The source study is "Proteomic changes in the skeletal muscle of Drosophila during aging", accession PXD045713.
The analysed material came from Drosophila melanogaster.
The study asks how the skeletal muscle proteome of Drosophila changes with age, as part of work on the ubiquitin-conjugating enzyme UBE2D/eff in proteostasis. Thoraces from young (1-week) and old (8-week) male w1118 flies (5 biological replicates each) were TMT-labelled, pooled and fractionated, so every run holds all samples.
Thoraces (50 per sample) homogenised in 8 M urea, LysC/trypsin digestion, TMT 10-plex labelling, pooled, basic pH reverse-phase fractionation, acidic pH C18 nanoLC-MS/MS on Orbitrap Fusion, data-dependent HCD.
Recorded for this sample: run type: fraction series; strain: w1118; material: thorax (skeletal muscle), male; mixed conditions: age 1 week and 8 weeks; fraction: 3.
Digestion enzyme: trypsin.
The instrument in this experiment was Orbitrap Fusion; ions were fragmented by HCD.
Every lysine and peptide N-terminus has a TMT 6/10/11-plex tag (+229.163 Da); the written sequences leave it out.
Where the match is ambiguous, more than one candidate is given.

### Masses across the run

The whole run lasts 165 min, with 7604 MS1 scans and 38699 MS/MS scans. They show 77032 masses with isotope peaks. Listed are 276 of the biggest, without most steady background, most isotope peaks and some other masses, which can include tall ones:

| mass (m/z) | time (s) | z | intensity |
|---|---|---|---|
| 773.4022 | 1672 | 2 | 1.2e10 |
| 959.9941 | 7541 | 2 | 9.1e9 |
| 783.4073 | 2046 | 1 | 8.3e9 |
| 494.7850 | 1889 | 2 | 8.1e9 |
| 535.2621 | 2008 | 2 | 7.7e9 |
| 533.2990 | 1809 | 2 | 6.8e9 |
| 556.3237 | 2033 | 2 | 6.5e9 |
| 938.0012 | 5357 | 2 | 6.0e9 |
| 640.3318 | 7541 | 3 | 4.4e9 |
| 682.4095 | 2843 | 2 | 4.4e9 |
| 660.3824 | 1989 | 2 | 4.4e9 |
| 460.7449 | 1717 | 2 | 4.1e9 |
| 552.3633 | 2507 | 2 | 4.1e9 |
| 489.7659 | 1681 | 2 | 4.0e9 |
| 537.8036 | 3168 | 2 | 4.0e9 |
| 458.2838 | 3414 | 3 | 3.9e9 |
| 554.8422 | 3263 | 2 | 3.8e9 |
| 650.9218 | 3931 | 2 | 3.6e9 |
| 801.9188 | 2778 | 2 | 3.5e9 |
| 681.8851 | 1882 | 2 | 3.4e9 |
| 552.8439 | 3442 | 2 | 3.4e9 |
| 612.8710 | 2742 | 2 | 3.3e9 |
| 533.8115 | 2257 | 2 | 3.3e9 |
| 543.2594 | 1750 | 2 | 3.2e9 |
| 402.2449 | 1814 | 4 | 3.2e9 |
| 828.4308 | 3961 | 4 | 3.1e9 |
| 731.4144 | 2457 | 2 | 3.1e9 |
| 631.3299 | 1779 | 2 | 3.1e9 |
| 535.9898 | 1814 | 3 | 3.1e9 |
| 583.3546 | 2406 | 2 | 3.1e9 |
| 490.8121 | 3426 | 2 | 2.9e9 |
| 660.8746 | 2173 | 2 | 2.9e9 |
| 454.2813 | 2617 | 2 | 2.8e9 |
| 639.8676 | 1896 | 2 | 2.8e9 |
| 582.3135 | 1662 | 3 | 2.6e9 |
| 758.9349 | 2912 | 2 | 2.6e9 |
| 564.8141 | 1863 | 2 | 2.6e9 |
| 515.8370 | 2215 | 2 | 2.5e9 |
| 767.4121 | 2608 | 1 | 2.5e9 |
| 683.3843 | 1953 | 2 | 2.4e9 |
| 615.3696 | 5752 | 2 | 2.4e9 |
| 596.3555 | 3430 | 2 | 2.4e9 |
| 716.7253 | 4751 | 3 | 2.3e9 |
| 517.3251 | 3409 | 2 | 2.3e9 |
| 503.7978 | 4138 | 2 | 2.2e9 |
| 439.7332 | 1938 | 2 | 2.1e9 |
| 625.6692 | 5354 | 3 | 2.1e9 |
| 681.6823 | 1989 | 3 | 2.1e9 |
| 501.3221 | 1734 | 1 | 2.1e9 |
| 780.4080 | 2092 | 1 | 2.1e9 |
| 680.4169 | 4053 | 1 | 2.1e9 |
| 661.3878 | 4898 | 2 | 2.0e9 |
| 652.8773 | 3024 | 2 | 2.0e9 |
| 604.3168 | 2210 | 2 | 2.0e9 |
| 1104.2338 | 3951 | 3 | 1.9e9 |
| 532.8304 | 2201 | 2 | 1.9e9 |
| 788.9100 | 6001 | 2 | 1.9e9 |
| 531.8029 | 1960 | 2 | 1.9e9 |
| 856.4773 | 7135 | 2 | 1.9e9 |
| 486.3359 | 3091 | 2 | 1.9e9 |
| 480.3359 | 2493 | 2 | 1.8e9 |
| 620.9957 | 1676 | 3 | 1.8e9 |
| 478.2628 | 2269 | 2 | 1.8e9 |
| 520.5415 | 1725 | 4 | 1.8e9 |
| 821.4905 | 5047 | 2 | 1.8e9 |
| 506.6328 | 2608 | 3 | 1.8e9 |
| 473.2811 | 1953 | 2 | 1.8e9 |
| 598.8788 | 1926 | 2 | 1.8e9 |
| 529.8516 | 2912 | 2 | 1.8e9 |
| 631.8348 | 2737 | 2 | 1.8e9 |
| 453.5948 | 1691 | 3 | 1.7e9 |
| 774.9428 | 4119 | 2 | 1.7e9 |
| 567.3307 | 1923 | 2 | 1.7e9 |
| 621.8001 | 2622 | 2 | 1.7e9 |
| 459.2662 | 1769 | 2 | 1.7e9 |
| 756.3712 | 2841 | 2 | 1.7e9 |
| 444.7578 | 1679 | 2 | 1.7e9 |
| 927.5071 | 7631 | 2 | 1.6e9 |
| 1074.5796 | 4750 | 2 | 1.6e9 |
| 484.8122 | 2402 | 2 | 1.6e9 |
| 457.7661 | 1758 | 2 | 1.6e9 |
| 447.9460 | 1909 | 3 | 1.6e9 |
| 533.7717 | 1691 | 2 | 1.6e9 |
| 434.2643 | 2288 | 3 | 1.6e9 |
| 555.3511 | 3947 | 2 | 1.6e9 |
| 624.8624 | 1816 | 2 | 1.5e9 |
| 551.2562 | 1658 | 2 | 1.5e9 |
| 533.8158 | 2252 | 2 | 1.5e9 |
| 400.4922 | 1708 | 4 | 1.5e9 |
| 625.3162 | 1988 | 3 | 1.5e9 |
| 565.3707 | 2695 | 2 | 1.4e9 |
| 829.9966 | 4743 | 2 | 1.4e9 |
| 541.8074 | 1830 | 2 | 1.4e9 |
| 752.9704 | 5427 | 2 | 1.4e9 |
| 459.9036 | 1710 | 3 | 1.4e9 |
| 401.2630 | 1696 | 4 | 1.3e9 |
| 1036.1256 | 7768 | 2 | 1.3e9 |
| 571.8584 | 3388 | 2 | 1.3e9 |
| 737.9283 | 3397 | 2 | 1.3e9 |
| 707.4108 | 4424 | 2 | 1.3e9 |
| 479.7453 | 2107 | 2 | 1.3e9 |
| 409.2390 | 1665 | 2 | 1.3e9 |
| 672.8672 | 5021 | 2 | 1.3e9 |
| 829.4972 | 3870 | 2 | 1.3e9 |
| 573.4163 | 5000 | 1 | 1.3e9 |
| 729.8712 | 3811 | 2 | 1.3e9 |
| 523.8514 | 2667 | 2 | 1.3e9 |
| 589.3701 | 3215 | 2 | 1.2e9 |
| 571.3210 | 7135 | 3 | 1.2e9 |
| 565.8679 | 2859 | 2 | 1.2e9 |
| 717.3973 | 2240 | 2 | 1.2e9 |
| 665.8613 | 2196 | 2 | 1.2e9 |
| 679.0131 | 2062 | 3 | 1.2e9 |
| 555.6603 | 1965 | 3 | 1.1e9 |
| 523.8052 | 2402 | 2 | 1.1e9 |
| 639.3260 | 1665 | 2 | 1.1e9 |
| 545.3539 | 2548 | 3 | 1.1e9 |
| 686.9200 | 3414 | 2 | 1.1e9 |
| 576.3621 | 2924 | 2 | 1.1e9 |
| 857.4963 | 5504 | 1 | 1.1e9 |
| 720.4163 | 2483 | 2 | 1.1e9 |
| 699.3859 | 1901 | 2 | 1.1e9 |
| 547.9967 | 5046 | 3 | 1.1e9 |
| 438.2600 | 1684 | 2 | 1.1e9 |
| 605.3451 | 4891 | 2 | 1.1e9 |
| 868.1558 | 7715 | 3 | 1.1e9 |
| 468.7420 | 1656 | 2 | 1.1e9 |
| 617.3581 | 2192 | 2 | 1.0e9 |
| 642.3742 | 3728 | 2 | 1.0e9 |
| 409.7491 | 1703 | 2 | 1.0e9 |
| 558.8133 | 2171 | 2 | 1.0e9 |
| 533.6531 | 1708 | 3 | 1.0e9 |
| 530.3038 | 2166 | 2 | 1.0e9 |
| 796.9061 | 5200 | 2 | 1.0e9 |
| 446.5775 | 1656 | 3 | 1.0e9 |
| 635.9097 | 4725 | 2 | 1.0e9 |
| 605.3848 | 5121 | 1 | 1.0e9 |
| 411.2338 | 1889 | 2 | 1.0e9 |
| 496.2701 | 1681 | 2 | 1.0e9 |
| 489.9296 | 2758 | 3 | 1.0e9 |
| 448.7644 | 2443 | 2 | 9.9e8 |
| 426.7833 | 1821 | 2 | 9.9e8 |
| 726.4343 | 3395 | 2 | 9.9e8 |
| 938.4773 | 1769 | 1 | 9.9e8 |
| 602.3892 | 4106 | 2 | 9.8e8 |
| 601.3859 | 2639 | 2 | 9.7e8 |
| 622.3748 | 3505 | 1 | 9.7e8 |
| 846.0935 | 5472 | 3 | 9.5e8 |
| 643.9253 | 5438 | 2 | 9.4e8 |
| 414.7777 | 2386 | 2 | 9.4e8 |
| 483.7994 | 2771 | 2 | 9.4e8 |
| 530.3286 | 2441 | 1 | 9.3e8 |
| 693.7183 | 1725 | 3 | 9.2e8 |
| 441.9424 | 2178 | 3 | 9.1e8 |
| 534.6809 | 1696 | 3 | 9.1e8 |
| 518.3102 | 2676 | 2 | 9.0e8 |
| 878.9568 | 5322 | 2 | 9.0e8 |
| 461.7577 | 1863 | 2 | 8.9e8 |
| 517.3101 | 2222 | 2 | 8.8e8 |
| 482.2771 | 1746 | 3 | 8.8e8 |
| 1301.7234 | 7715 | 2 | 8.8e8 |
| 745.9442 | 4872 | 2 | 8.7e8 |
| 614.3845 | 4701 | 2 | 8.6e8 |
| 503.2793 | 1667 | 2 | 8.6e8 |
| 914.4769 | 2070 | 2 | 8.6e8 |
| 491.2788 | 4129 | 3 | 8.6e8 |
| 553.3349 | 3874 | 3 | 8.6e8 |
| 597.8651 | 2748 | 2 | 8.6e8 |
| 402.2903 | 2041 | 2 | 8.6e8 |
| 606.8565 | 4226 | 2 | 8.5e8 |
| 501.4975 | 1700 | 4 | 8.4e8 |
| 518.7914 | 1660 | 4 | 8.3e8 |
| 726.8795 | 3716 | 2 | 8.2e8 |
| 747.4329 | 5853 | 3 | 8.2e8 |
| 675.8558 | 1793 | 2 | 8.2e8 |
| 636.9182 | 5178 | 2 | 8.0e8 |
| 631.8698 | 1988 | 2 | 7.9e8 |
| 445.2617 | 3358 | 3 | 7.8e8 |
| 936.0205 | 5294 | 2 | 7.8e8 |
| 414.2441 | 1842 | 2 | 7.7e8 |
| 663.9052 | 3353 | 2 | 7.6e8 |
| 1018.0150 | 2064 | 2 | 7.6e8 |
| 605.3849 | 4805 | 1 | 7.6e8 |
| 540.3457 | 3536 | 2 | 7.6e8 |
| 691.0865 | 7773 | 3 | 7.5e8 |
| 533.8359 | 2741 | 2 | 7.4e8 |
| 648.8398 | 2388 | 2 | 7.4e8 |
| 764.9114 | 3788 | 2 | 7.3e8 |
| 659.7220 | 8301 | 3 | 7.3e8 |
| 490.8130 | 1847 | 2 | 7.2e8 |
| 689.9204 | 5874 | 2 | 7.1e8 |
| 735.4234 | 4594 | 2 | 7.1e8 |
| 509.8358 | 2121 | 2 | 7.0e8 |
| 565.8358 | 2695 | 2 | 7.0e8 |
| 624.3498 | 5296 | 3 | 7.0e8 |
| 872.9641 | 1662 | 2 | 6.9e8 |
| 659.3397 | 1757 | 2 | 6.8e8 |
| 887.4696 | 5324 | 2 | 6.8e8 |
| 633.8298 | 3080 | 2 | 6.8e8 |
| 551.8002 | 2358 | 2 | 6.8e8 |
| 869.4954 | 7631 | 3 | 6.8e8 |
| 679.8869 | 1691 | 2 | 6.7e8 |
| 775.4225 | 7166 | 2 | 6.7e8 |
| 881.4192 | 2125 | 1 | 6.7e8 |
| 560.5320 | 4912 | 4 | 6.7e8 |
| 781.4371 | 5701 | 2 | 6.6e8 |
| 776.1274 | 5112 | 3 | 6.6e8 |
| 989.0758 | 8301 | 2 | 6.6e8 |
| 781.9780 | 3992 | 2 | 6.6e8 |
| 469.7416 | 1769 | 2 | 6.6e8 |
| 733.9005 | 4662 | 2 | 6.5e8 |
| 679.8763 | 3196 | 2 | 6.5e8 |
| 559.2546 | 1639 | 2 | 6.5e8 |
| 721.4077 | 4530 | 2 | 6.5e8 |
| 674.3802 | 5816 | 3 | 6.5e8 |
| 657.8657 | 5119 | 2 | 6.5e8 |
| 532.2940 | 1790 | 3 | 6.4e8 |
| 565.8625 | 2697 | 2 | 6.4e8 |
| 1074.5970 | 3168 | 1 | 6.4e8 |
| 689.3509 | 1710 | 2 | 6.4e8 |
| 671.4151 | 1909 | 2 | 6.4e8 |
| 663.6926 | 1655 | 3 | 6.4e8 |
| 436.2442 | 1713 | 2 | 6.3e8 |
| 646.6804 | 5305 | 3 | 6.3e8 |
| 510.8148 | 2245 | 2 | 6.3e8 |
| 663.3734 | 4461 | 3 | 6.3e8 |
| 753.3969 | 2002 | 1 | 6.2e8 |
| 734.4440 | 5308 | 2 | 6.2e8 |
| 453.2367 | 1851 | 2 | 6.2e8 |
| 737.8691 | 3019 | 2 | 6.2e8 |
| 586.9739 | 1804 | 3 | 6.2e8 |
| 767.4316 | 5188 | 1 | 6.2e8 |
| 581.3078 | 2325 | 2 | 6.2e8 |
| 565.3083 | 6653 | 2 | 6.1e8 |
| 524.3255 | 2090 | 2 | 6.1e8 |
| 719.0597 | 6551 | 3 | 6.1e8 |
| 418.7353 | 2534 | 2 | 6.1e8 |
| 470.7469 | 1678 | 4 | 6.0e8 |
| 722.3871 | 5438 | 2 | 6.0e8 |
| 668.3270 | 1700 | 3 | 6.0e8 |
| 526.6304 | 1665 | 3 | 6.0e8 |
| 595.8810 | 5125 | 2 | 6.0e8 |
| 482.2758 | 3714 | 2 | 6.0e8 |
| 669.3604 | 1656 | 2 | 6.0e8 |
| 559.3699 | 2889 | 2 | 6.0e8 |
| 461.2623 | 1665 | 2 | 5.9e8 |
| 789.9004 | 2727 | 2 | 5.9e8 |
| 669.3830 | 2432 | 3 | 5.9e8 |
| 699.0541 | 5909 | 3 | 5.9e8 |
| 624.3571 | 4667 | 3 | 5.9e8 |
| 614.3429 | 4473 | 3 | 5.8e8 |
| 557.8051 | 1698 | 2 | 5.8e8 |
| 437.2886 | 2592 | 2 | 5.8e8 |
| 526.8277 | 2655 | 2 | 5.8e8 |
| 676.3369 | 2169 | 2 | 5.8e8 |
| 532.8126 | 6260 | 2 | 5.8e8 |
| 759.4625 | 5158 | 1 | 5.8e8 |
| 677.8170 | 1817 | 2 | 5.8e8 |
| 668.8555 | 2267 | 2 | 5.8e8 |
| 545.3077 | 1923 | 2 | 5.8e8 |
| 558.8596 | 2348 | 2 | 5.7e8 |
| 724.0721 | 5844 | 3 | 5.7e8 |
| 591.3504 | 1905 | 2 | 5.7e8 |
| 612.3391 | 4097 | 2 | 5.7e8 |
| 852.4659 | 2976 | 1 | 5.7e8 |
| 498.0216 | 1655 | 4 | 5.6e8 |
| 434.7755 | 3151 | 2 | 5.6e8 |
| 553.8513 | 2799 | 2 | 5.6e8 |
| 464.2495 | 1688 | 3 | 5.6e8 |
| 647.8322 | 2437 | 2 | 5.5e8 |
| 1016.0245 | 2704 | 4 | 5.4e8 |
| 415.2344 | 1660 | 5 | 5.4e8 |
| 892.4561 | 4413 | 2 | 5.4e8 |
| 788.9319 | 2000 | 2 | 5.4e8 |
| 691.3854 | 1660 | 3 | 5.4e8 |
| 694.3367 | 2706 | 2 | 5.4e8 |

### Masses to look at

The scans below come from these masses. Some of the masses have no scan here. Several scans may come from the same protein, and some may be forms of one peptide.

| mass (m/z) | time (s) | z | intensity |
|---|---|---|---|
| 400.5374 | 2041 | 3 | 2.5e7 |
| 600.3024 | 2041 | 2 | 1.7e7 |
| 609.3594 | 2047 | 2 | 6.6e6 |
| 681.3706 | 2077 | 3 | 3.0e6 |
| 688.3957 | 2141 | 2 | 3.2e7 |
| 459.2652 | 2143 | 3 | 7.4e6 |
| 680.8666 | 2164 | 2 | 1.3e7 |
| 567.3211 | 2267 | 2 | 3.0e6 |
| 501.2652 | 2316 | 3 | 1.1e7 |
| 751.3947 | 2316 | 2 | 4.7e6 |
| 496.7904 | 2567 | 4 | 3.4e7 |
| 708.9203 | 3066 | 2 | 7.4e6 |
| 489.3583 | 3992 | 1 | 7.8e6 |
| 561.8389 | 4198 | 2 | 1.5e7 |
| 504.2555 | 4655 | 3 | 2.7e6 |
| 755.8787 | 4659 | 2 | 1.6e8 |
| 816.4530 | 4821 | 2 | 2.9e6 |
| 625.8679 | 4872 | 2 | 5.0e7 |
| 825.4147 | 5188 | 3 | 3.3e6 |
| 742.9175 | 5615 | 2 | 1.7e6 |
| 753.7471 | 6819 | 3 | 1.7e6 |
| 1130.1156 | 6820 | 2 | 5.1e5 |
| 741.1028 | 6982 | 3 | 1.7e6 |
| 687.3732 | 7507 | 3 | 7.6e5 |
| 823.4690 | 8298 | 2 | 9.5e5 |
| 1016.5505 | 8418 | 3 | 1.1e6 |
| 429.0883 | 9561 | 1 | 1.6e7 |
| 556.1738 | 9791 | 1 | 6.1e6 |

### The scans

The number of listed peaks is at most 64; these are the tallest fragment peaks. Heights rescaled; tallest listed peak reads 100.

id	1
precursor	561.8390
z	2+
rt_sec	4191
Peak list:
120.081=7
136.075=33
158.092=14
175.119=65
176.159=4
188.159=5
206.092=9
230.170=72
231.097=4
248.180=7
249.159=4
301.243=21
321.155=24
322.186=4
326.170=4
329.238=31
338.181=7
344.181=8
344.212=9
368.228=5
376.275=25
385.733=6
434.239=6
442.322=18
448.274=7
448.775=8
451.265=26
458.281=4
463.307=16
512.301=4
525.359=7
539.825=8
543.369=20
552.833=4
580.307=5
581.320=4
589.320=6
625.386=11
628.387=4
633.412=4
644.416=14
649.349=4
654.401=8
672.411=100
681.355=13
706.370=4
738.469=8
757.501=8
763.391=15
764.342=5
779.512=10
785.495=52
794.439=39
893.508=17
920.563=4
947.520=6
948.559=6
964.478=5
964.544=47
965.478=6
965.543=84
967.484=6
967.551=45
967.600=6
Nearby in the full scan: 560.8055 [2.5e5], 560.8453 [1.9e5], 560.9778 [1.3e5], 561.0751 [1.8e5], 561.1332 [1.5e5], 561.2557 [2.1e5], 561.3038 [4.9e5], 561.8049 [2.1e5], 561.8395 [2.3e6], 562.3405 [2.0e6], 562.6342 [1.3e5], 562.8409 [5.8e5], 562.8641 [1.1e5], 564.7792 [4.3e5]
Suggested sequence: VLTELYR - near certain
Ions assigned:
175.119 y1
338.181 y2
451.265 y3
580.307 y4
681.355 y5
794.439 y6
329.238 b1
442.322 b2
543.369 b3
672.411 b4
785.495 b5
948.559 b6
158.092 y1-NH3
321.155 y2-NH3
434.239 y3-NH3
525.359 b3-H2O
654.401 b4-H2O
301.243 a1
644.416 a4
757.501 a5
920.563 a6
552.833 p-H2O(2+)
231.097 internal TE
326.170 internal LTE-H2O
344.181 internal LTE
136.075 imm Y
230.170 whole tag

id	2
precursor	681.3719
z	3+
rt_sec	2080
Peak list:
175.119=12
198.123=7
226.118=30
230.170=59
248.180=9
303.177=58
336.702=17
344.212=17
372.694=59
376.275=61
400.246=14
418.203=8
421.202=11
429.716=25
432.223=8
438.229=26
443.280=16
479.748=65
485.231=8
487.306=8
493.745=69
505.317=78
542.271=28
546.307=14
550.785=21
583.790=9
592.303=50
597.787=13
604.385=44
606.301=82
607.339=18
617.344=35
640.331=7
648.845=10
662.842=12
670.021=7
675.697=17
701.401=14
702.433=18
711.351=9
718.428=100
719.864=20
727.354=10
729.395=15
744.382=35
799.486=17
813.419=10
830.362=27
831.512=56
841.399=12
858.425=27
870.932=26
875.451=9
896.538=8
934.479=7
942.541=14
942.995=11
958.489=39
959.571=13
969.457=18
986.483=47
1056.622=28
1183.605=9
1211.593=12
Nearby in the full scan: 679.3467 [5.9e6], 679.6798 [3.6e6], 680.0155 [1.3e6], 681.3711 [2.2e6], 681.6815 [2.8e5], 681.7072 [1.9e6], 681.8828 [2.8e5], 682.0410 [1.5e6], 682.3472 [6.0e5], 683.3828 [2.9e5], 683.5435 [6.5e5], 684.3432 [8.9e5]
Suggested sequence: RENDNQPQINVEK - near certain
Ions assigned:
376.275 y1
505.317 y2
604.385 y3
718.428 y4
831.512 y5
959.571 y6
1056.622 y7
744.382 b4
372.694 b4(2+)
858.425 b5
429.716 b5(2+)
986.483 b6
493.745 b6(2+)
542.271 b7(2+)
1211.593 b8
606.301 b8(2+)
662.842 b9(2+)
719.864 b10(2+)
487.306 y2-H2O
701.401 y4-NH3
942.541 y6-NH3
727.354 b4-NH3
841.399 b5-NH3
421.202 b5-NH3(2+)
969.457 b6-NH3
485.231 b6-NH3(2+)
597.787 b8-NH3(2+)
711.351 b10-NH3(2+)
958.489 a6
1183.605 a8
675.697 p-NH3(3+)
198.123 internal QP-CO
226.118 internal QP
230.170 whole tag

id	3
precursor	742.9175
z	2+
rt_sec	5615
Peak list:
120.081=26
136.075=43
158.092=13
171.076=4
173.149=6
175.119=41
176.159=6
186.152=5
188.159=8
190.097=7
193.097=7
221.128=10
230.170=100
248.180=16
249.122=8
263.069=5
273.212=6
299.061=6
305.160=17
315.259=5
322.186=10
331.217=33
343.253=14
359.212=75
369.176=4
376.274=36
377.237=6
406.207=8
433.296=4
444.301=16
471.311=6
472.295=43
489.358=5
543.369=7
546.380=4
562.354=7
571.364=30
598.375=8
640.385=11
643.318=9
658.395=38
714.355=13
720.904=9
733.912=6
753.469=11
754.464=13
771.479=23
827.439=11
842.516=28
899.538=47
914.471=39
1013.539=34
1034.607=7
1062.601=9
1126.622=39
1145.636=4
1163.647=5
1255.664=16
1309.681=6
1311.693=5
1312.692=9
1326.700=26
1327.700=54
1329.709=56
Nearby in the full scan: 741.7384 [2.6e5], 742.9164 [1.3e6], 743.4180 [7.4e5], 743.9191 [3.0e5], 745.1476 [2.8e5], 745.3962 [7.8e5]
Suggested sequence: EIVSLAGYTFR - near certain
Ions assigned:
175.119 y1
322.186 y2
643.318 y5
714.355 y6
827.439 y7
914.471 y8
1013.539 y9
1126.622 y10
359.212 b1
472.295 b2
571.364 b3
658.395 b4
771.479 b5
842.516 b6
899.538 b7
1062.601 b8
1163.647 b9
158.092 y1-NH3
305.160 y2-NH3
406.207 y3-NH3
640.385 b4-H2O
753.469 b5-H2O
1145.636 b9-H2O
331.217 a1
444.301 a2
543.369 a3
1034.607 a8
733.912 p-H2O(2+)
221.128 internal TF-CO
249.122 internal TF
120.081 imm F
136.075 imm Y
230.170 whole tag

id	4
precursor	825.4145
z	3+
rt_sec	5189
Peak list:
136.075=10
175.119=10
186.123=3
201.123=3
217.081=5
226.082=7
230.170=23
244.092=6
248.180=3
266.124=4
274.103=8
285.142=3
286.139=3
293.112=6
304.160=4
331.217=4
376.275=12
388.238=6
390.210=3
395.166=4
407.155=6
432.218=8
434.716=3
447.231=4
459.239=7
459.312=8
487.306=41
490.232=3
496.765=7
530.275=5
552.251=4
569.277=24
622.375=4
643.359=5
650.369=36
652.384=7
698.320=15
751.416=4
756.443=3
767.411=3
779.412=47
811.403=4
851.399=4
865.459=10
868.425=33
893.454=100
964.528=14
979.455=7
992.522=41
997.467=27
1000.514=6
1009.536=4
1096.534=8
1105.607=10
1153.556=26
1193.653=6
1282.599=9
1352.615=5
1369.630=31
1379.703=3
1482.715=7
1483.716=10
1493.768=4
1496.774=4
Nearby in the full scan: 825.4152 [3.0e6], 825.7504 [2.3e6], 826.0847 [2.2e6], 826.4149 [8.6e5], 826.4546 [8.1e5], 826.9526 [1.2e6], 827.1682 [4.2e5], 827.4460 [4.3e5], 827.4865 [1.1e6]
Suggested sequence: TGVYENVISEGVEGIEHQER - near certain
Ions assigned:
175.119 y1
304.160 y2
432.218 y3
569.277 y4
285.142 y4(2+)
698.320 y5
811.403 y6
868.425 y7
434.716 y7(2+)
997.467 y8
1096.534 y9
1153.556 y10
1282.599 y11
1369.630 y12
1482.715 y13
331.217 b1
388.238 b2
487.306 b3
650.369 b4
779.412 b5
893.454 b6
992.522 b7
1105.607 b8
552.251 y4-NH3
851.399 y7-NH3
979.455 y8-H2O
490.232 y8-H2O(2+)
1352.615 y12-NH3
459.312 a3
622.375 a4
751.416 a5
865.459 a6
964.528 a7
201.123 internal IS
217.081 internal SE
226.082 internal EN-H2O
244.092 internal EN
266.124 internal HQ
274.103 internal SEG
286.139 internal EGV
293.112 internal YE
395.166 internal EHQ
407.155 internal YEN
136.075 imm Y
230.170 whole tag
1483.716 y13 isotope

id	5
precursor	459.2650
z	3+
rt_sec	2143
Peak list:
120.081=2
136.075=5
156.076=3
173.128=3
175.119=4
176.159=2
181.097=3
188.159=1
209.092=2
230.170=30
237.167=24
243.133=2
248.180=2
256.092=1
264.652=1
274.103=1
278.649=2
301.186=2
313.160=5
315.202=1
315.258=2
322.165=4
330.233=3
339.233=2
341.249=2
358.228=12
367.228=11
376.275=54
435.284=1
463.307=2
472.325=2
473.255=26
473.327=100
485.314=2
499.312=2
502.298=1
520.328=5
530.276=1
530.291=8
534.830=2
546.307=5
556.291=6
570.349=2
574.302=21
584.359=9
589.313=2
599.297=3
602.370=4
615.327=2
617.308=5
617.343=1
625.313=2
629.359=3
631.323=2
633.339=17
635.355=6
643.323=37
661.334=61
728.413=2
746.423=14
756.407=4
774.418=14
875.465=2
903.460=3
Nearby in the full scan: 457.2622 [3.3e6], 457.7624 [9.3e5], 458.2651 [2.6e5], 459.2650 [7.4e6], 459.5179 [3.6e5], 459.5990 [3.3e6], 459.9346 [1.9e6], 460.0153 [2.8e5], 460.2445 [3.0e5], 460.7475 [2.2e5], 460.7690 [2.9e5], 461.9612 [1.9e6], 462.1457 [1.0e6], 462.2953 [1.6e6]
Suggested sequence: QDTSLEPK - near certain
Ions assigned:
376.275 y1
473.327 y2
237.167 y2(2+)
602.370 y3
358.228 b1
473.255 b2
574.302 b3
661.334 b4
774.418 b5
903.460 b6
584.359 y3-H2O
556.291 b3-H2O
643.323 b4-H2O
756.407 b5-H2O
330.233 a1
546.307 a3
633.339 a4
746.423 a5
875.465 a6
243.133 internal LE
230.170 whole tag

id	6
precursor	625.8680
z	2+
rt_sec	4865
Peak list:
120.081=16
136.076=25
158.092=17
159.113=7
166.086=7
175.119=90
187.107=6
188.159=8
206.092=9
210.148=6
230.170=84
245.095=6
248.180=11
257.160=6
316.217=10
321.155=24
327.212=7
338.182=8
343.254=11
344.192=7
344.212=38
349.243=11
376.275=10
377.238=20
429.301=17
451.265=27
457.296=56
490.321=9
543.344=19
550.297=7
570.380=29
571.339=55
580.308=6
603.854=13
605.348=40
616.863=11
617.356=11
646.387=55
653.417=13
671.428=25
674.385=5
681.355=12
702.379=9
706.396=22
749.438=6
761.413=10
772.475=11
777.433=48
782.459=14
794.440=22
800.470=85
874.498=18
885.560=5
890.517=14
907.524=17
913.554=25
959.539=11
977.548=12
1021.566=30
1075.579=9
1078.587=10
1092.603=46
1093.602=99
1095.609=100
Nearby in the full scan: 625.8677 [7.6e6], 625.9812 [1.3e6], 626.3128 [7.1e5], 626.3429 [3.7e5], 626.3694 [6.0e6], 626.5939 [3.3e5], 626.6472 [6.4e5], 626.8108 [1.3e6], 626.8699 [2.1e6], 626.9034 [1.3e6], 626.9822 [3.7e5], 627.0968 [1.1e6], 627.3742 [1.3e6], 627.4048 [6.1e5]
Suggested sequence: FLDTAISVR - near certain
Ions assigned:
175.119 y1
646.387 y6
761.413 y7
874.498 y8
377.238 b1
490.321 b2
605.348 b3
706.396 b4
777.433 b5
890.517 b6
977.548 b7
158.092 y1-NH3
257.160 y2-NH3
344.192 y3-NH3
959.539 b7-H2O
349.243 a1
749.438 a5
616.863 p-H2O(2+)
617.356 p-NH3(2+)
120.081 imm F
230.170 whole tag

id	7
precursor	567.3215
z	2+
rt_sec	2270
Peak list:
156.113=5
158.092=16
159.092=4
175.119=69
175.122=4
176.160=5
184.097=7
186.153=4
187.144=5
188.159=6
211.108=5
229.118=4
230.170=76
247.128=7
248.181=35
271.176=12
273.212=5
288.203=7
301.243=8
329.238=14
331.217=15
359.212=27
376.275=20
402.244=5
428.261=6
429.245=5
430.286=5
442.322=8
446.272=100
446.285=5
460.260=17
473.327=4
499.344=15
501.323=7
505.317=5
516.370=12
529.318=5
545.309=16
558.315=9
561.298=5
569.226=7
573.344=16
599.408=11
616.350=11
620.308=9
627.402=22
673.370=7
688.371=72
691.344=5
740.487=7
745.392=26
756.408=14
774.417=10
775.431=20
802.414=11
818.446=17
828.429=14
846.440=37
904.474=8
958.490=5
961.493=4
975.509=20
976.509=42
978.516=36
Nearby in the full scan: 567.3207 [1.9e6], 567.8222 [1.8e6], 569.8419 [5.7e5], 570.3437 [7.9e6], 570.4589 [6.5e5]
Suggested sequence: ETLDGTLR - near certain
Ions assigned:
175.119 y1
288.203 y2
446.272 y4
561.298 y5
775.431 y7
359.212 b1
460.260 b2
573.344 b3
688.371 b4
745.392 b5
846.440 b6
158.092 y1-NH3
271.176 y2-NH3
428.261 y4-H2O
429.245 y4-NH3
828.429 b6-H2O
331.217 a1
818.446 a6
558.315 p-H2O(2+)
229.118 internal LD
230.170 whole tag

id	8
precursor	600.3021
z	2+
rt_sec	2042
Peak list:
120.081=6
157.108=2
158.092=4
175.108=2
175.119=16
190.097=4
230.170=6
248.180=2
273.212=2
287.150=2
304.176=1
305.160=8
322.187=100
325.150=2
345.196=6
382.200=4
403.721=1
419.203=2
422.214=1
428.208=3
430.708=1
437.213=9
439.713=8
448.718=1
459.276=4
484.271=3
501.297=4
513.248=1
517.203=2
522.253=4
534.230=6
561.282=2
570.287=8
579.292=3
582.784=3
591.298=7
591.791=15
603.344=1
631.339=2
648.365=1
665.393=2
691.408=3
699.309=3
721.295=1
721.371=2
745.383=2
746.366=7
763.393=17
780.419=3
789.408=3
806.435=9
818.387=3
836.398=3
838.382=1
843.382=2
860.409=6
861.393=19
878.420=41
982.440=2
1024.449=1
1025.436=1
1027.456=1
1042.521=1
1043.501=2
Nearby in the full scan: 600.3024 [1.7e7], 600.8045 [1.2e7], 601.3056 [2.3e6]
Suggested sequence: DRFDDFR - near certain
Ions assigned:
175.119 y1
322.187 y2
437.213 y3
699.309 y5
428.208 y6(2+)
345.196 b1
501.297 b2
648.365 b3
763.393 b4
382.200 b4(2+)
878.420 b5
439.713 b5(2+)
513.248 b6(2+)
157.108 y1-H2O
158.092 y1-NH3
304.176 y2-H2O
305.160 y2-NH3
419.203 y3-H2O
534.230 y4-H2O
838.382 y6-NH3
484.271 b2-NH3
631.339 b3-NH3
745.383 b4-H2O
746.366 b4-NH3
860.409 b5-H2O
861.393 b5-NH3
430.708 b5-H2O(2+)
591.298 p-H2O(2+)
591.791 p-NH3(2+)
120.081 imm F
230.170 whole tag

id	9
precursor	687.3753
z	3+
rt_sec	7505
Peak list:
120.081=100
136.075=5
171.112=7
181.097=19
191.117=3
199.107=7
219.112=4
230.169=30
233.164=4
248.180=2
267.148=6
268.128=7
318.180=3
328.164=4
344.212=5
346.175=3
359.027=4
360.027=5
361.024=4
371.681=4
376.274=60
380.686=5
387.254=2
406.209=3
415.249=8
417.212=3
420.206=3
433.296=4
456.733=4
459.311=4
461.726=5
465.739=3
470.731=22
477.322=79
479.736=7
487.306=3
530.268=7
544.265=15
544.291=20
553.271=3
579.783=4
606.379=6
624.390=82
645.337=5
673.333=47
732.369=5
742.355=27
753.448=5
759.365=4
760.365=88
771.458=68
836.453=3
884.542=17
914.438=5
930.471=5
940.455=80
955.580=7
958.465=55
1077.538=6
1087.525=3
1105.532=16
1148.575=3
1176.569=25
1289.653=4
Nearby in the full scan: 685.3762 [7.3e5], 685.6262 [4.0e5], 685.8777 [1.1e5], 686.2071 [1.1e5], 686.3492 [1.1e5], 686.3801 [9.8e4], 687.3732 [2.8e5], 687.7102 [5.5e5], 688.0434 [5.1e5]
Suggested sequence: NAEESPTFALFFTK - near certain
Ions assigned:
376.274 y1
477.322 y2
624.390 y3
771.458 y4
884.542 y5
955.580 y6
344.212 b1
415.249 b2
544.291 b3
673.333 b4
760.365 b5
958.465 b7
1105.532 b8
1176.569 b9
1289.653 b10
459.311 y2-H2O
606.379 y3-H2O
753.448 y4-H2O
742.355 b5-H2O
940.455 b7-H2O
1087.525 b8-H2O
387.254 a2
645.337 a4
732.369 a5
930.471 a7
1077.538 a8
1148.575 a9
171.112 internal PT-CO
181.097 internal PT-H2O
191.117 internal FA-CO
199.107 internal PT
219.112 internal FA
328.164 internal PTF-H2O
346.175 internal PTF
417.212 internal PTFA
120.081 imm F
230.169 whole tag

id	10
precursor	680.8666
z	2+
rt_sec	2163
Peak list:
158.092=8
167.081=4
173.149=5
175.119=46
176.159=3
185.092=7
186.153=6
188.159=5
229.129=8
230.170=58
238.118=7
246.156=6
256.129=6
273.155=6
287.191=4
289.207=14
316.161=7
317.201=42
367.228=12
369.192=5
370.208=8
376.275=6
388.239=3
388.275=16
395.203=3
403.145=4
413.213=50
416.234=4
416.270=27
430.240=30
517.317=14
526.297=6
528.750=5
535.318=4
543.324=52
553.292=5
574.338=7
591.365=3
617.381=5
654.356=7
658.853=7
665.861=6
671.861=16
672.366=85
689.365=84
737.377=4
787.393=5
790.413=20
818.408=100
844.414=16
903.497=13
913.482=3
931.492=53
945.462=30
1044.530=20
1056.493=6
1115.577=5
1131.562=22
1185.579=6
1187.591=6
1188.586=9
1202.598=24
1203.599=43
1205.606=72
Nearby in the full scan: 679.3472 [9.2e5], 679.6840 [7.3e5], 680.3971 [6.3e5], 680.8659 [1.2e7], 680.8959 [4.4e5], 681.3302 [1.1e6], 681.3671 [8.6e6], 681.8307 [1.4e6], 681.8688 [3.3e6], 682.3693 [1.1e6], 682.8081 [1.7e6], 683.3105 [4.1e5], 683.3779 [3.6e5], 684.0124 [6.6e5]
Suggested sequence: SVTGDELPSAR - near certain
Ions assigned:
175.119 y1
246.156 y2
430.240 y4
543.324 y5
672.366 y6
787.393 y7
844.414 y8
945.462 y9
1044.530 y10
317.201 b1
416.270 b2
517.317 b3
574.338 b4
689.365 b5
818.408 b6
931.492 b7
1115.577 b9
158.092 y1-NH3
229.129 y2-NH3
316.161 y3-NH3
413.213 y4-NH3
526.297 y5-NH3
654.356 y6-H2O
913.482 b7-H2O
289.207 a1
388.275 a2
790.413 a6
903.497 a7
671.861 p-H2O(2+)
167.081 internal PS-H2O
185.092 internal PS
238.118 internal PSA-H2O
256.129 internal PSA
403.145 internal TGDE
230.170 whole tag

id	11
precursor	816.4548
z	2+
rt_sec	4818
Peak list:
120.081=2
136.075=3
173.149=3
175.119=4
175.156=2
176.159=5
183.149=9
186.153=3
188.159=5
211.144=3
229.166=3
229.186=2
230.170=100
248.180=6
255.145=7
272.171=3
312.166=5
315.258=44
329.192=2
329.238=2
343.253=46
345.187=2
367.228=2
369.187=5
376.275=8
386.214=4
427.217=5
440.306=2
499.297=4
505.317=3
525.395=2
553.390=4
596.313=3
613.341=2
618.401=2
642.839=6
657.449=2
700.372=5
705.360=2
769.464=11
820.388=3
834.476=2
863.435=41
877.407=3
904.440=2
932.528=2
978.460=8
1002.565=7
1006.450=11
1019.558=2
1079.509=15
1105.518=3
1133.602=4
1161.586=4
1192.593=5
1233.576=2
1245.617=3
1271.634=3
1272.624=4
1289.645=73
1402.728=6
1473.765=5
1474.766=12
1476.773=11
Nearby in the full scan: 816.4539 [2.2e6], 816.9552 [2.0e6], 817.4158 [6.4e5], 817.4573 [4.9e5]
Suggested sequence: LPITDYSNLGGPR - very likely
Ions assigned:
175.119 y1
272.171 y2
329.192 y3
386.214 y4
499.297 y5
613.341 y6
700.372 y7
863.435 y8
978.460 y9
1079.509 y10
1192.593 y11
1289.645 y12
343.253 b1
440.306 b2
553.390 b3
769.464 b5
932.528 b6
1019.558 b7
1133.602 b8
255.145 y2-NH3
312.166 y3-NH3
369.187 y4-NH3
596.313 y6-NH3
1271.634 y12-H2O
1272.624 y12-NH3
315.258 a1
525.395 a3
183.149 internal PI-CO
211.144 internal PI
427.217 internal PITD
136.075 imm Y
230.170 whole tag
Likely also present: VSSSDDGEVQIVPASELEK, charge 3, m/z 816.43; its peaks: y1 376.275, y2 505.317, y3 618.401, b5 705.360, b6 820.388, y5 834.476, b7 877.407, y7 1002.565, b8 1006.450, b9 1105.518, b10 1233.576

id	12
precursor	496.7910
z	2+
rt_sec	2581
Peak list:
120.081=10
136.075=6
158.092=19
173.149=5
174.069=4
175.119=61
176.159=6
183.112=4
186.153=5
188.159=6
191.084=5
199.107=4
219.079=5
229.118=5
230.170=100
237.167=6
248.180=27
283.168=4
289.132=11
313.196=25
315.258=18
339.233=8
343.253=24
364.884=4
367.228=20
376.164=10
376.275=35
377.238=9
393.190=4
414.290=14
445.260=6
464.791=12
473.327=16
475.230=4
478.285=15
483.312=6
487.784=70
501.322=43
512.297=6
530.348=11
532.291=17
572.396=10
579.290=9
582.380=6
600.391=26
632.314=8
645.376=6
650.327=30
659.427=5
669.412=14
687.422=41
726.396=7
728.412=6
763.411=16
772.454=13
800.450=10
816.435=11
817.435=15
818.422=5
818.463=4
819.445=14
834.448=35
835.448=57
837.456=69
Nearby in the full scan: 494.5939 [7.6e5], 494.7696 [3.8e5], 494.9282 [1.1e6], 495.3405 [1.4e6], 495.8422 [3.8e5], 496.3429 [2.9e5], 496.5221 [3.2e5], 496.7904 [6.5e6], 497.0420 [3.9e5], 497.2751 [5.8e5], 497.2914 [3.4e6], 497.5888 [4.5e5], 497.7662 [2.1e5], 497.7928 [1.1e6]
Suggested sequence: LASVSMR - very likely
Ions assigned:
175.119 y1
393.190 y3
579.290 y5
650.327 y6
343.253 b1
414.290 b2
501.322 b3
600.391 b4
687.422 b5
818.463 b6
158.092 y1-NH3
289.132 y2-NH3
376.164 y3-NH3
475.230 y4-NH3
632.314 y6-H2O
483.312 b3-H2O
582.380 b4-H2O
669.412 b5-H2O
800.450 b6-H2O
315.258 a1
473.327 a3
572.396 a4
659.427 a5
487.784 p-H2O(2+)
191.084 internal SM-CO
219.079 internal SM
230.170 whole tag

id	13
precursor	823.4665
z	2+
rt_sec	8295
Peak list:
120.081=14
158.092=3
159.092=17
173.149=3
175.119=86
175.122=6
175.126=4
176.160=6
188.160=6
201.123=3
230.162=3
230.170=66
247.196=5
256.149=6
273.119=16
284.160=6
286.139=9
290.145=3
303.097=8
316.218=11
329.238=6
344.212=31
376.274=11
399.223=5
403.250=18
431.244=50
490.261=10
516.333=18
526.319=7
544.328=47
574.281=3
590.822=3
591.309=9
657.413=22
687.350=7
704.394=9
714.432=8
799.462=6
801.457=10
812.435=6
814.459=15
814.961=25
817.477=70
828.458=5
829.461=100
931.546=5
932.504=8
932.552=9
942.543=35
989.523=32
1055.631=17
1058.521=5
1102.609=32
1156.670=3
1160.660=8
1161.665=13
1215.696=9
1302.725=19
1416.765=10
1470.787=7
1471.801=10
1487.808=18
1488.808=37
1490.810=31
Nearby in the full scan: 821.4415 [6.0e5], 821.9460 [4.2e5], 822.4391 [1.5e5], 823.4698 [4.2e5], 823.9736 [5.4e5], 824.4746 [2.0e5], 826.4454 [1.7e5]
Suggested sequence: NSILGDILTSIDR - near certain
Ions assigned:
175.119 y1
290.145 y2
490.261 y4
591.309 y5
704.394 y6
817.477 y7
932.504 y8
989.523 y9
1102.609 y10
1215.696 y11
1302.725 y12
344.212 b1
431.244 b2
544.328 b3
657.413 b4
714.432 b5
829.461 b6
942.543 b7
1055.631 b8
1156.670 b9
158.092 y1-NH3
273.119 y2-NH3
574.281 y5-NH3
799.462 y7-H2O
526.319 b3-H2O
812.435 b6-NH3
316.218 a1
403.250 a2
516.333 a3
814.459 p-H2O(2+)
814.961 p-NH3(2+)
201.123 internal SI
286.139 internal LGD
399.223 internal ILGD
230.170 whole tag

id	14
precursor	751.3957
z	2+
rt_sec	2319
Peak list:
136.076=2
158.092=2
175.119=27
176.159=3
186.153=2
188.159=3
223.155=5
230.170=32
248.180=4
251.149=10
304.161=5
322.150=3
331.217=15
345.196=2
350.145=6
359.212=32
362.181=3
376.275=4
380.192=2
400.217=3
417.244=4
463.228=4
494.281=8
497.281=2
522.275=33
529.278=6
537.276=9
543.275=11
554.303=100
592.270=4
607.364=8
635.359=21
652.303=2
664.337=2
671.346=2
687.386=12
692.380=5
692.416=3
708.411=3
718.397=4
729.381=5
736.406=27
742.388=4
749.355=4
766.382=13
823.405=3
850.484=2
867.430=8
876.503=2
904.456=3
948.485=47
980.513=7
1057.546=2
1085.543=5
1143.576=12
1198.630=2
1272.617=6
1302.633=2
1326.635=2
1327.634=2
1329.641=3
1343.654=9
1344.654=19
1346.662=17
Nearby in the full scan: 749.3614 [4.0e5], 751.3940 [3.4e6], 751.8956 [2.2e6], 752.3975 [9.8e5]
Suggested sequence: EYITPDHLER - near certain
Ions assigned:
175.119 y1
304.161 y2
417.244 y3
554.303 y4
766.382 y6
867.430 y7
980.513 y8
1143.576 y9
359.212 b1
522.275 b2
635.359 b3
736.406 b4
948.485 b6
1085.543 b7
543.275 b7(2+)
1198.630 b8
664.337 b9(2+)
158.092 y1-NH3
400.217 y3-NH3
537.276 y4-NH3
652.303 y5-NH3
749.355 y6-NH3
718.397 b4-H2O
331.217 a1
494.281 a2
607.364 a3
708.411 a4
1057.546 a7
742.388 p-H2O(2+)
223.155 internal HL-CO
251.149 internal HL
350.145 internal PDH
362.181 internal HLE-H2O
380.192 internal HLE
463.228 internal PDHL
592.270 internal PDHLE
136.076 imm Y
230.170 whole tag

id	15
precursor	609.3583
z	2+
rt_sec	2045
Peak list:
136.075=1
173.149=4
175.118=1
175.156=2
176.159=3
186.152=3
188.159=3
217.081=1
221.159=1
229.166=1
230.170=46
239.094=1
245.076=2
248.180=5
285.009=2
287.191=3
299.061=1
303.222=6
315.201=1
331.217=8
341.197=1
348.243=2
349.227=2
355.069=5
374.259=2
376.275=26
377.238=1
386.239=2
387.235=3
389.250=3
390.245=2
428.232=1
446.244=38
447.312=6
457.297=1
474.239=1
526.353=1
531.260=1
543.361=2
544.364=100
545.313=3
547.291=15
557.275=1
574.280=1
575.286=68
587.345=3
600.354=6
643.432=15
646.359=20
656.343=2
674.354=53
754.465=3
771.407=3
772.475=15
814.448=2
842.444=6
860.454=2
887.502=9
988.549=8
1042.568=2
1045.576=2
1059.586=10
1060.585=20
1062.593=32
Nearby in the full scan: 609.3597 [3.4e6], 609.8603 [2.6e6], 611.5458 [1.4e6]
Suggested sequence: TDEVPAK - near certain
Ions assigned:
376.275 y1
447.312 y2
544.364 y3
643.432 y4
772.475 y5
887.502 y6
331.217 b1
446.244 b2
575.286 b3
674.354 b4
771.407 b5
842.444 b6
526.353 y3-H2O
754.465 y5-H2O
428.232 b2-H2O
557.275 b3-H2O
656.343 b4-H2O
303.222 a1
547.291 a3
646.359 a4
814.448 a6
600.354 p-H2O(2+)
217.081 internal DE-CO
245.076 internal DE
230.170 whole tag

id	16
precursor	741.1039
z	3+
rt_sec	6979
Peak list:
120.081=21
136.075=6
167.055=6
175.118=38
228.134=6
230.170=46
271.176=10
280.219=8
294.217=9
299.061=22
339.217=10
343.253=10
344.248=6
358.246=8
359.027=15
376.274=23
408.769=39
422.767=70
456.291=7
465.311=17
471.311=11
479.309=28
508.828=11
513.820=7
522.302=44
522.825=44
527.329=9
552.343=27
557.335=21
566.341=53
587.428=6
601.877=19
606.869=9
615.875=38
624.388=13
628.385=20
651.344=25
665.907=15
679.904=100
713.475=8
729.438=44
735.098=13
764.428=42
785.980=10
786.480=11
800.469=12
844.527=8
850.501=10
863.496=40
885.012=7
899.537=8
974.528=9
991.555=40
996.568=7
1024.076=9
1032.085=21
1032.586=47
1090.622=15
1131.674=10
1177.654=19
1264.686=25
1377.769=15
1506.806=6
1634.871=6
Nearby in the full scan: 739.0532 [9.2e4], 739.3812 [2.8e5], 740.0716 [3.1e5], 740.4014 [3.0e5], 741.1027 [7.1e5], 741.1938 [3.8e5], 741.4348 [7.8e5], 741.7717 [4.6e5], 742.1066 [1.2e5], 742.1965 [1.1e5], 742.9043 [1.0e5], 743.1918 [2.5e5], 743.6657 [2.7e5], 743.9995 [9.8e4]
Suggested sequence: KQELSSVQVLESFIR - near certain
Ions assigned:
175.118 y1
522.302 y4
651.344 y5
764.428 y6
863.496 y7
991.555 y8
1090.622 y9
1177.654 y10
1264.686 y11
1377.769 y12
1506.806 y13
1634.871 y14
587.428 b1
294.217 b1(2+)
358.246 b2(2+)
844.527 b3
422.767 b3(2+)
479.309 b4(2+)
522.825 b5(2+)
1131.674 b6
566.341 b6(2+)
615.875 b7(2+)
679.904 b8(2+)
729.438 b9(2+)
785.980 b10(2+)
850.501 b11(2+)
271.176 y2-NH3
974.528 y8-NH3
513.820 b5-H2O(2+)
557.335 b6-H2O(2+)
606.869 b7-H2O(2+)
885.012 b12-H2O(2+)
735.098 p-H2O(3+)
228.134 internal VQ
120.081 imm F
230.170 whole tag
786.480 b10(2+) isotope

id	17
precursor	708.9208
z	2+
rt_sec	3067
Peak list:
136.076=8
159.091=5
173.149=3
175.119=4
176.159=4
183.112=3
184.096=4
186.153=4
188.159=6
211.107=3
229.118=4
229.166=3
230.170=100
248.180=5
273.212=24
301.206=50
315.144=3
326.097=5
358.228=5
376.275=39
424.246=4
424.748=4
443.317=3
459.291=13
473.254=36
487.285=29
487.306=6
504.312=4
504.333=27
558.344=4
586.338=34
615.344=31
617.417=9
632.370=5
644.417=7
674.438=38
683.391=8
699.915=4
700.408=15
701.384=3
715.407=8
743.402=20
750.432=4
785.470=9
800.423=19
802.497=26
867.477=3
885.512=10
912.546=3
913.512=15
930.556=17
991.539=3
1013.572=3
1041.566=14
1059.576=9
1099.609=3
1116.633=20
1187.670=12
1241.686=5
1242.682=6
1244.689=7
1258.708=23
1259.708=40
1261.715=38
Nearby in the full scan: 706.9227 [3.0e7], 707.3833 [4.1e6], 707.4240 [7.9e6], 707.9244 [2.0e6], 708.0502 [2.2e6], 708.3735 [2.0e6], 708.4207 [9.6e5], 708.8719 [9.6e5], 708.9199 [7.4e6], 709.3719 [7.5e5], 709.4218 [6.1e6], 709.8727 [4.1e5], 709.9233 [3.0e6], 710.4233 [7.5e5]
Suggested sequence: AWQQGLQK - near certain
Ions assigned:
376.275 y1
504.333 y2
617.417 y3
674.438 y4
802.497 y5
930.556 y6
1116.633 y7
301.206 b1
487.285 b2
615.344 b3
743.402 b4
800.423 b5
913.512 b6
1041.566 b7
487.306 y2-NH3
785.470 y5-NH3
1099.609 y7-NH3
273.212 a1
459.291 a2
715.407 a4
885.512 a6
1013.572 a7
699.915 p-H2O(2+)
700.408 p-NH3(2+)
315.144 internal WQ
159.091 imm W
230.170 whole tag

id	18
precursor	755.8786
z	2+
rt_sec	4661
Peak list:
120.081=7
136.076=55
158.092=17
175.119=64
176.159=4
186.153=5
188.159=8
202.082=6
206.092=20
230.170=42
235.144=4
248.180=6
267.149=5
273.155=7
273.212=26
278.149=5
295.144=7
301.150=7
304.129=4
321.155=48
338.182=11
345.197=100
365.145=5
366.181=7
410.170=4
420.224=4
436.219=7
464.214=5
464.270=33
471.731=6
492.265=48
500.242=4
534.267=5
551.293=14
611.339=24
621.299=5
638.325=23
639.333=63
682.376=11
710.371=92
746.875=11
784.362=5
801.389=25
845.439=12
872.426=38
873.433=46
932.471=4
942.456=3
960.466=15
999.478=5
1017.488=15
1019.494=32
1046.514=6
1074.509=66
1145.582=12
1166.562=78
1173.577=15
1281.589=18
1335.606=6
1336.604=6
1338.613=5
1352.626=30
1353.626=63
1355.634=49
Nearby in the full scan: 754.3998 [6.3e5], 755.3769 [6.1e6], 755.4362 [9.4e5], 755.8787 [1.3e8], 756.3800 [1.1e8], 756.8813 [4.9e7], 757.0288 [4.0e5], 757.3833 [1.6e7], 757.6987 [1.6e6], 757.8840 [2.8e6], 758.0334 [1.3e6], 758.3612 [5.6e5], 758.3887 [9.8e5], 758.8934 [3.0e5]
Suggested sequence: DFFAYSGGVYR - near certain
Ions assigned:
175.119 y1
338.182 y2
551.293 y5
638.325 y6
801.389 y7
872.426 y8
1019.494 y9
1166.562 y10
345.197 b1
492.265 b2
639.333 b3
710.371 b4
873.433 b5
960.466 b6
1017.488 b7
1074.509 b8
1173.577 b9
158.092 y1-NH3
321.155 y2-NH3
420.224 y3-NH3
534.267 y5-NH3
621.299 y6-NH3
784.362 y7-NH3
942.456 b6-H2O
999.478 b7-H2O
464.270 a2
611.339 a3
682.376 a4
845.439 a5
932.471 a6
1046.514 a8
1145.582 a9
746.875 p-H2O(2+)
202.082 internal SGG
267.149 internal FF-CO
295.144 internal FF
301.150 internal SGGV
365.145 internal YSGG
366.181 internal FFA
120.081 imm F
136.076 imm Y
230.170 whole tag

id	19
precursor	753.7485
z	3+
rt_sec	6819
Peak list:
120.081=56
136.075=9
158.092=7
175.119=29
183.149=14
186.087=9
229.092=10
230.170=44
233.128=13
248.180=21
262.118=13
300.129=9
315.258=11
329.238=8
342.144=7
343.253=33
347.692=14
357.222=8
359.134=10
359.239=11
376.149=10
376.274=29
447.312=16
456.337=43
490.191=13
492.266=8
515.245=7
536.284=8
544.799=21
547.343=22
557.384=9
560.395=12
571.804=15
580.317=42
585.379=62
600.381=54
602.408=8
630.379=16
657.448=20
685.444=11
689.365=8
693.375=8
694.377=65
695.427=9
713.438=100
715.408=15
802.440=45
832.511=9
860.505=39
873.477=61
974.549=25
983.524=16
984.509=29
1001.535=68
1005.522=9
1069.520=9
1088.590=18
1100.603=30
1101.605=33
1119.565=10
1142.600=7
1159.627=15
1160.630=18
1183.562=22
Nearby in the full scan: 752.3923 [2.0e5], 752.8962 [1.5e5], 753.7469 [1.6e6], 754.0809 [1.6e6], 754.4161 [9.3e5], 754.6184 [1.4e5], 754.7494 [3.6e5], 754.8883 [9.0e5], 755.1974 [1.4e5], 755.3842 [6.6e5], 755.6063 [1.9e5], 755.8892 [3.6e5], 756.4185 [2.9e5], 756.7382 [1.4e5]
Suggested sequence: ILEQFNNAVQASDLQALR - near certain
Ions assigned:
175.119 y1
359.239 y3
600.381 y5
715.408 y6
802.440 y7
873.477 y8
1001.535 y9
1100.603 y10
343.253 b1
456.337 b2
585.379 b3
713.438 b4
860.505 b5
974.549 b6
1088.590 b7
1159.627 b8
158.092 y1-NH3
983.524 y9-H2O
984.509 y9-NH3
492.266 y9-H2O(2+)
695.427 b4-H2O
1142.600 b8-NH3
315.258 a1
557.384 a3
685.444 a4
832.511 a5
186.087 internal NA
229.092 internal NN
262.118 internal FN
300.129 internal NNA
120.081 imm F
230.170 whole tag
1101.605 y10 isotope
1160.630 b8 isotope

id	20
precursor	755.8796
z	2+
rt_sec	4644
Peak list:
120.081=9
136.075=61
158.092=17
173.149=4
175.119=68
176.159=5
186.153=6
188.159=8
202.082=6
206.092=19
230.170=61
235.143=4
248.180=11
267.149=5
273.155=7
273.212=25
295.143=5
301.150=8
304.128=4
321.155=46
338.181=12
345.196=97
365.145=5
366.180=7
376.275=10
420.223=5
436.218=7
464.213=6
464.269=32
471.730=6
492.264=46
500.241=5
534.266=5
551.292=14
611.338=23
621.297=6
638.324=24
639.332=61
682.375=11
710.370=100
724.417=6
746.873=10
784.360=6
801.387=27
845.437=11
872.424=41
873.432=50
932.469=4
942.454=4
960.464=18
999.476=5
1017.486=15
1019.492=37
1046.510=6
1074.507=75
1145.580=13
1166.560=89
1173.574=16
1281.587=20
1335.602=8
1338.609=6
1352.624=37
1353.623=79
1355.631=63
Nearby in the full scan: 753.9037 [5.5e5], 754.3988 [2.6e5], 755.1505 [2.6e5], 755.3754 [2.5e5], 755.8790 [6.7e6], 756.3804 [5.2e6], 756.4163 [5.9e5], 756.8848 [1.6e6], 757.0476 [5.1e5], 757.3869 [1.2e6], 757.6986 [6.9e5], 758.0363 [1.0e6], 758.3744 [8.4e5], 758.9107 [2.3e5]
Same precursor as scan 18 and at about the same time. Shared peaks include scan 18's y1, y2, y5, y6, y7, y8, y9 and y10.
Suggested sequence: DFFAYSGGVYR - near certain
Ions assigned:
175.119 y1
338.181 y2
551.292 y5
638.324 y6
801.387 y7
872.424 y8
1019.492 y9
1166.560 y10
345.196 b1
492.264 b2
639.332 b3
710.370 b4
873.432 b5
960.464 b6
1017.486 b7
1074.507 b8
1173.574 b9
158.092 y1-NH3
321.155 y2-NH3
420.223 y3-NH3
534.266 y5-NH3
621.297 y6-NH3
784.360 y7-NH3
942.454 b6-H2O
999.476 b7-H2O
464.269 a2
611.338 a3
682.375 a4
845.437 a5
932.469 a6
1046.510 a8
1145.580 a9
746.873 p-H2O(2+)
202.082 internal SGG
267.149 internal FF-CO
295.143 internal FF
301.150 internal SGGV
365.145 internal YSGG
366.180 internal FFA
120.081 imm F
136.075 imm Y
230.170 whole tag

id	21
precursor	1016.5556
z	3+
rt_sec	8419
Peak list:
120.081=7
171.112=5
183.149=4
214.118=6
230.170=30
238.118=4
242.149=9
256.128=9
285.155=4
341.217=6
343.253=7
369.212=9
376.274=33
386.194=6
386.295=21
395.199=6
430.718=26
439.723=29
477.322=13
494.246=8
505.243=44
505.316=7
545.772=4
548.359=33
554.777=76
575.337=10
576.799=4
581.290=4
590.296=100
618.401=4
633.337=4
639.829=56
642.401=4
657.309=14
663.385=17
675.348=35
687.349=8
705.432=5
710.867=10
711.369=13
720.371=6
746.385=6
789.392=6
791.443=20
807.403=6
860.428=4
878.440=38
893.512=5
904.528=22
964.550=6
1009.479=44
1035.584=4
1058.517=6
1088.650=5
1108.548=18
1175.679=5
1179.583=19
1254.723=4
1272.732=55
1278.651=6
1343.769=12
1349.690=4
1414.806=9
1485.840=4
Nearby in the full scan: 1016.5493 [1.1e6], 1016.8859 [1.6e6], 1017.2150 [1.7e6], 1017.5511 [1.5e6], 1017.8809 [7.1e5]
Suggested sequence: ASTGSSSAMVAVAAAAAAAPSAILQDATK - near certain
Ions assigned:
376.274 y1
477.322 y2
548.359 y3
663.385 y4
791.443 y5
904.528 y6
1088.650 y8
1175.679 y9
1272.732 y10
1343.769 y11
1414.806 y12
1485.840 y13
633.337 b5
720.371 b6
807.403 b7
878.440 b8
1009.479 b9
1108.548 b10
1179.583 b11
1278.651 b12
1349.690 b13
1254.723 y10-H2O
789.392 b7-H2O
860.428 b8-H2O
214.118 internal AAA
238.118 internal APS-H2O
242.149 internal AVA
256.128 internal APS
285.155 internal AAAA
341.217 internal VAVA
369.212 internal PSAI
230.170 whole tag

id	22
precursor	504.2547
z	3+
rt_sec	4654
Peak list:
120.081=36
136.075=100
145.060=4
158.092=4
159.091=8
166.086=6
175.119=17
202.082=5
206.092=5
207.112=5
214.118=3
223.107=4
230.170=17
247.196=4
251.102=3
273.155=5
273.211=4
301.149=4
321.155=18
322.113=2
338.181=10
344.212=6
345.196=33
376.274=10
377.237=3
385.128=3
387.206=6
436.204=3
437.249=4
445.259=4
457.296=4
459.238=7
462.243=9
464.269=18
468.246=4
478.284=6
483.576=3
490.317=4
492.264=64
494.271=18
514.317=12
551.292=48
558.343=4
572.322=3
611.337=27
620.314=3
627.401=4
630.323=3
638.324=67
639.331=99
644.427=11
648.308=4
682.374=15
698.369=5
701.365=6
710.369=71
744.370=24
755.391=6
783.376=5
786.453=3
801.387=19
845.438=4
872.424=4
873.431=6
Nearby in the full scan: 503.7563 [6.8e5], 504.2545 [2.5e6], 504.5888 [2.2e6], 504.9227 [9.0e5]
Same neutral mass as scan 18, at another charge and at about the same time. The peaks in common include that scan's b4, b5, y1, y2, y5, y6, y7 and y8.
Suggested sequence: DFFAYSGGVYR - near certain
Ions assigned:
175.119 y1
338.181 y2
437.249 y3
494.271 y4
551.292 y5
638.324 y6
801.387 y7
872.424 y8
345.196 b1
492.264 b2
639.331 b3
710.369 b4
873.431 b5
158.092 y1-NH3
321.155 y2-NH3
620.314 y6-H2O
783.376 y7-H2O
464.269 a2
611.337 a3
682.374 a4
845.438 a5
145.060 internal SG
202.082 internal SGG
214.118 internal GGV
223.107 internal YS-CO
251.102 internal YS
301.149 internal SGGV
120.081 imm F
136.075 imm Y
230.170 whole tag

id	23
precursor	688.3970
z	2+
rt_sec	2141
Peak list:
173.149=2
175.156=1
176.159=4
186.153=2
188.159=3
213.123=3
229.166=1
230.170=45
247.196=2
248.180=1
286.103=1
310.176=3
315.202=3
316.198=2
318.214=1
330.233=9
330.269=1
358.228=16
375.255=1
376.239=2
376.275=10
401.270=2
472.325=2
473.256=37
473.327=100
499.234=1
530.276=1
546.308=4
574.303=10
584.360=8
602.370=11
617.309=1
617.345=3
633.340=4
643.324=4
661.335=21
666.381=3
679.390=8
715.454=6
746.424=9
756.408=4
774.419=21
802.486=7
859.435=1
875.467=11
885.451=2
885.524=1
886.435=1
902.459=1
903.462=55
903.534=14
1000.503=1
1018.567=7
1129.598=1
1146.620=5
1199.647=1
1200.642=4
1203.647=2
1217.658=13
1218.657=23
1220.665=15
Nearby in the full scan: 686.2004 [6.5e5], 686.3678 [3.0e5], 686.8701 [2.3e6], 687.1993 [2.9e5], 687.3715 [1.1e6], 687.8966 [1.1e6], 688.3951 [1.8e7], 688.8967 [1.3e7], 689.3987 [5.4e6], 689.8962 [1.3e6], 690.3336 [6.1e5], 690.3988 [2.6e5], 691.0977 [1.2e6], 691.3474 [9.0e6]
Same neutral mass as scan 5, at another charge and at about the same time. Shared peaks include that scan's b2, b3, b4, b5, b6, y1, y2 and y3.
Suggested sequence: QDTSLEPK - near certain
Ions assigned:
376.275 y1
473.327 y2
602.370 y3
715.454 y4
802.486 y5
903.534 y6
1018.567 y7
358.228 b1
473.256 b2
574.303 b3
661.335 b4
774.419 b5
903.462 b6
584.360 y3-H2O
885.524 y6-H2O
643.324 b4-H2O
756.408 b5-H2O
885.451 b6-H2O
886.435 b6-NH3
330.233 a1
546.308 a3
633.340 a4
746.424 a5
875.467 a6
679.390 p-H2O(2+)
230.170 whole tag

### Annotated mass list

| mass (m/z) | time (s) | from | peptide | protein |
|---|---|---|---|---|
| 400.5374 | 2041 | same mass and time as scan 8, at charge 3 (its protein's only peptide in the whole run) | DRFDDFR | FI02871p (B3DML7) (rests on one peptide) |
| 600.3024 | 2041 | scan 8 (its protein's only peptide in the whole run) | DRFDDFR | FI02871p (B3DML7) (rests on one peptide) |
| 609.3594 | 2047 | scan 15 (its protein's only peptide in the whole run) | TDEVPAK | MFS3 (rests on one peptide) |
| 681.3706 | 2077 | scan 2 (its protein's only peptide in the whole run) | RENDNQPQINVEK | Ocrl (rests on one peptide) |
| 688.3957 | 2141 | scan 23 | QDTSLEPK | Ge-1 |
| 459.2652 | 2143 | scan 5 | QDTSLEPK | Ge-1 |
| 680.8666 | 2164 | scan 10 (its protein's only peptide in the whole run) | SVTGDELPSAR | Pxd (rests on one peptide) |
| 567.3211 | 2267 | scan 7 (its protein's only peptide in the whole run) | ETLDGTLR | mbc (rests on one peptide) |
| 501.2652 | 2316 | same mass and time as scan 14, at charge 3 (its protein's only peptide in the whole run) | EYITPDHLER | Ufl1 (rests on one peptide) |
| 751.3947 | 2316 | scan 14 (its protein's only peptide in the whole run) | EYITPDHLER | Ufl1 (rests on one peptide) |
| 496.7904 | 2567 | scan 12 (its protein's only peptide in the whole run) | LASVSMR | Cyp4d21 (rests on one peptide) |
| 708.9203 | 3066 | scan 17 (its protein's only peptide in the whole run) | AWQQGLQK | Deoxyribonuclease TATDN1 (C9QP59) (rests on one peptide) |
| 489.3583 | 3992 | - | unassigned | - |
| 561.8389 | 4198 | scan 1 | VLTELYR | Ge-1 |
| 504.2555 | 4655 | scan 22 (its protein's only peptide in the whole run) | DFFAYSGGVYR | Swim (rests on one peptide) |
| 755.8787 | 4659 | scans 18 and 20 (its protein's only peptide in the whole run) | DFFAYSGGVYR | Swim (rests on one peptide) |
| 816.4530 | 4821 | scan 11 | LPITDYSNLGGPR | Gdap2 |
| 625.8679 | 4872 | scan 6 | FLDTAISVR | Nipped-B |
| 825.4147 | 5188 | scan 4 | TGVYENVISEGVEGIEHQER | Gdap2 |
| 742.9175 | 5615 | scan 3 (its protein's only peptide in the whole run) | EIVSLAGYTFR | Abcd1 (rests on one peptide) |
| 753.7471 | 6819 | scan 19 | ILEQFNNAVQASDLQALR | LD27322p (Q9VE12) |
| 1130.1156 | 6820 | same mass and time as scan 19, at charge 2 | ILEQFNNAVQASDLQALR | LD27322p (Q9VE12) |
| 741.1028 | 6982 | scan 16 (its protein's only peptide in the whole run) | KQELSSVQVLESFIR | LD05247p (Q7K2E1) (rests on one peptide) |
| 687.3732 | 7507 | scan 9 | NAEESPTFALFFTK | LD27322p (Q9VE12) |
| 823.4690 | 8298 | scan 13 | NSILGDILTSIDR | Nipped-B |
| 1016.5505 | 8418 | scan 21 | ASTGSSSAMVAVAAAAAAAPSAILQDATK | Ge-1 |
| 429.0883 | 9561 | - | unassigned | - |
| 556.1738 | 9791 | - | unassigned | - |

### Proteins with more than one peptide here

- Scans 1, 5, 21 and 23: 3 peptides of Enhancer of mRNA-decapping protein 4 homolog (Ge-1, Q9VKK1). These scans cover residues 598-626, 936-943 and 1315-1321 of its 1354 residues.
- Scans 4 and 11: 2 peptides of Protein GDAP2 homolog (Gdap2, Q7JUR6). These scans cover residues 41-53 and 343-362 of its 540 residues.
- Scans 6 and 13: 2 peptides of Nipped-B protein (Nipped-B, Q7PLI2). These scans cover residues 741-753 and 1177-1185 of its 2077 residues.
- Scans 9 and 19: 2 peptides of LD27322p (Dmel\CG6005, Q9VE12). These scans cover residues 44-61 and 135-148 of its 324 residues.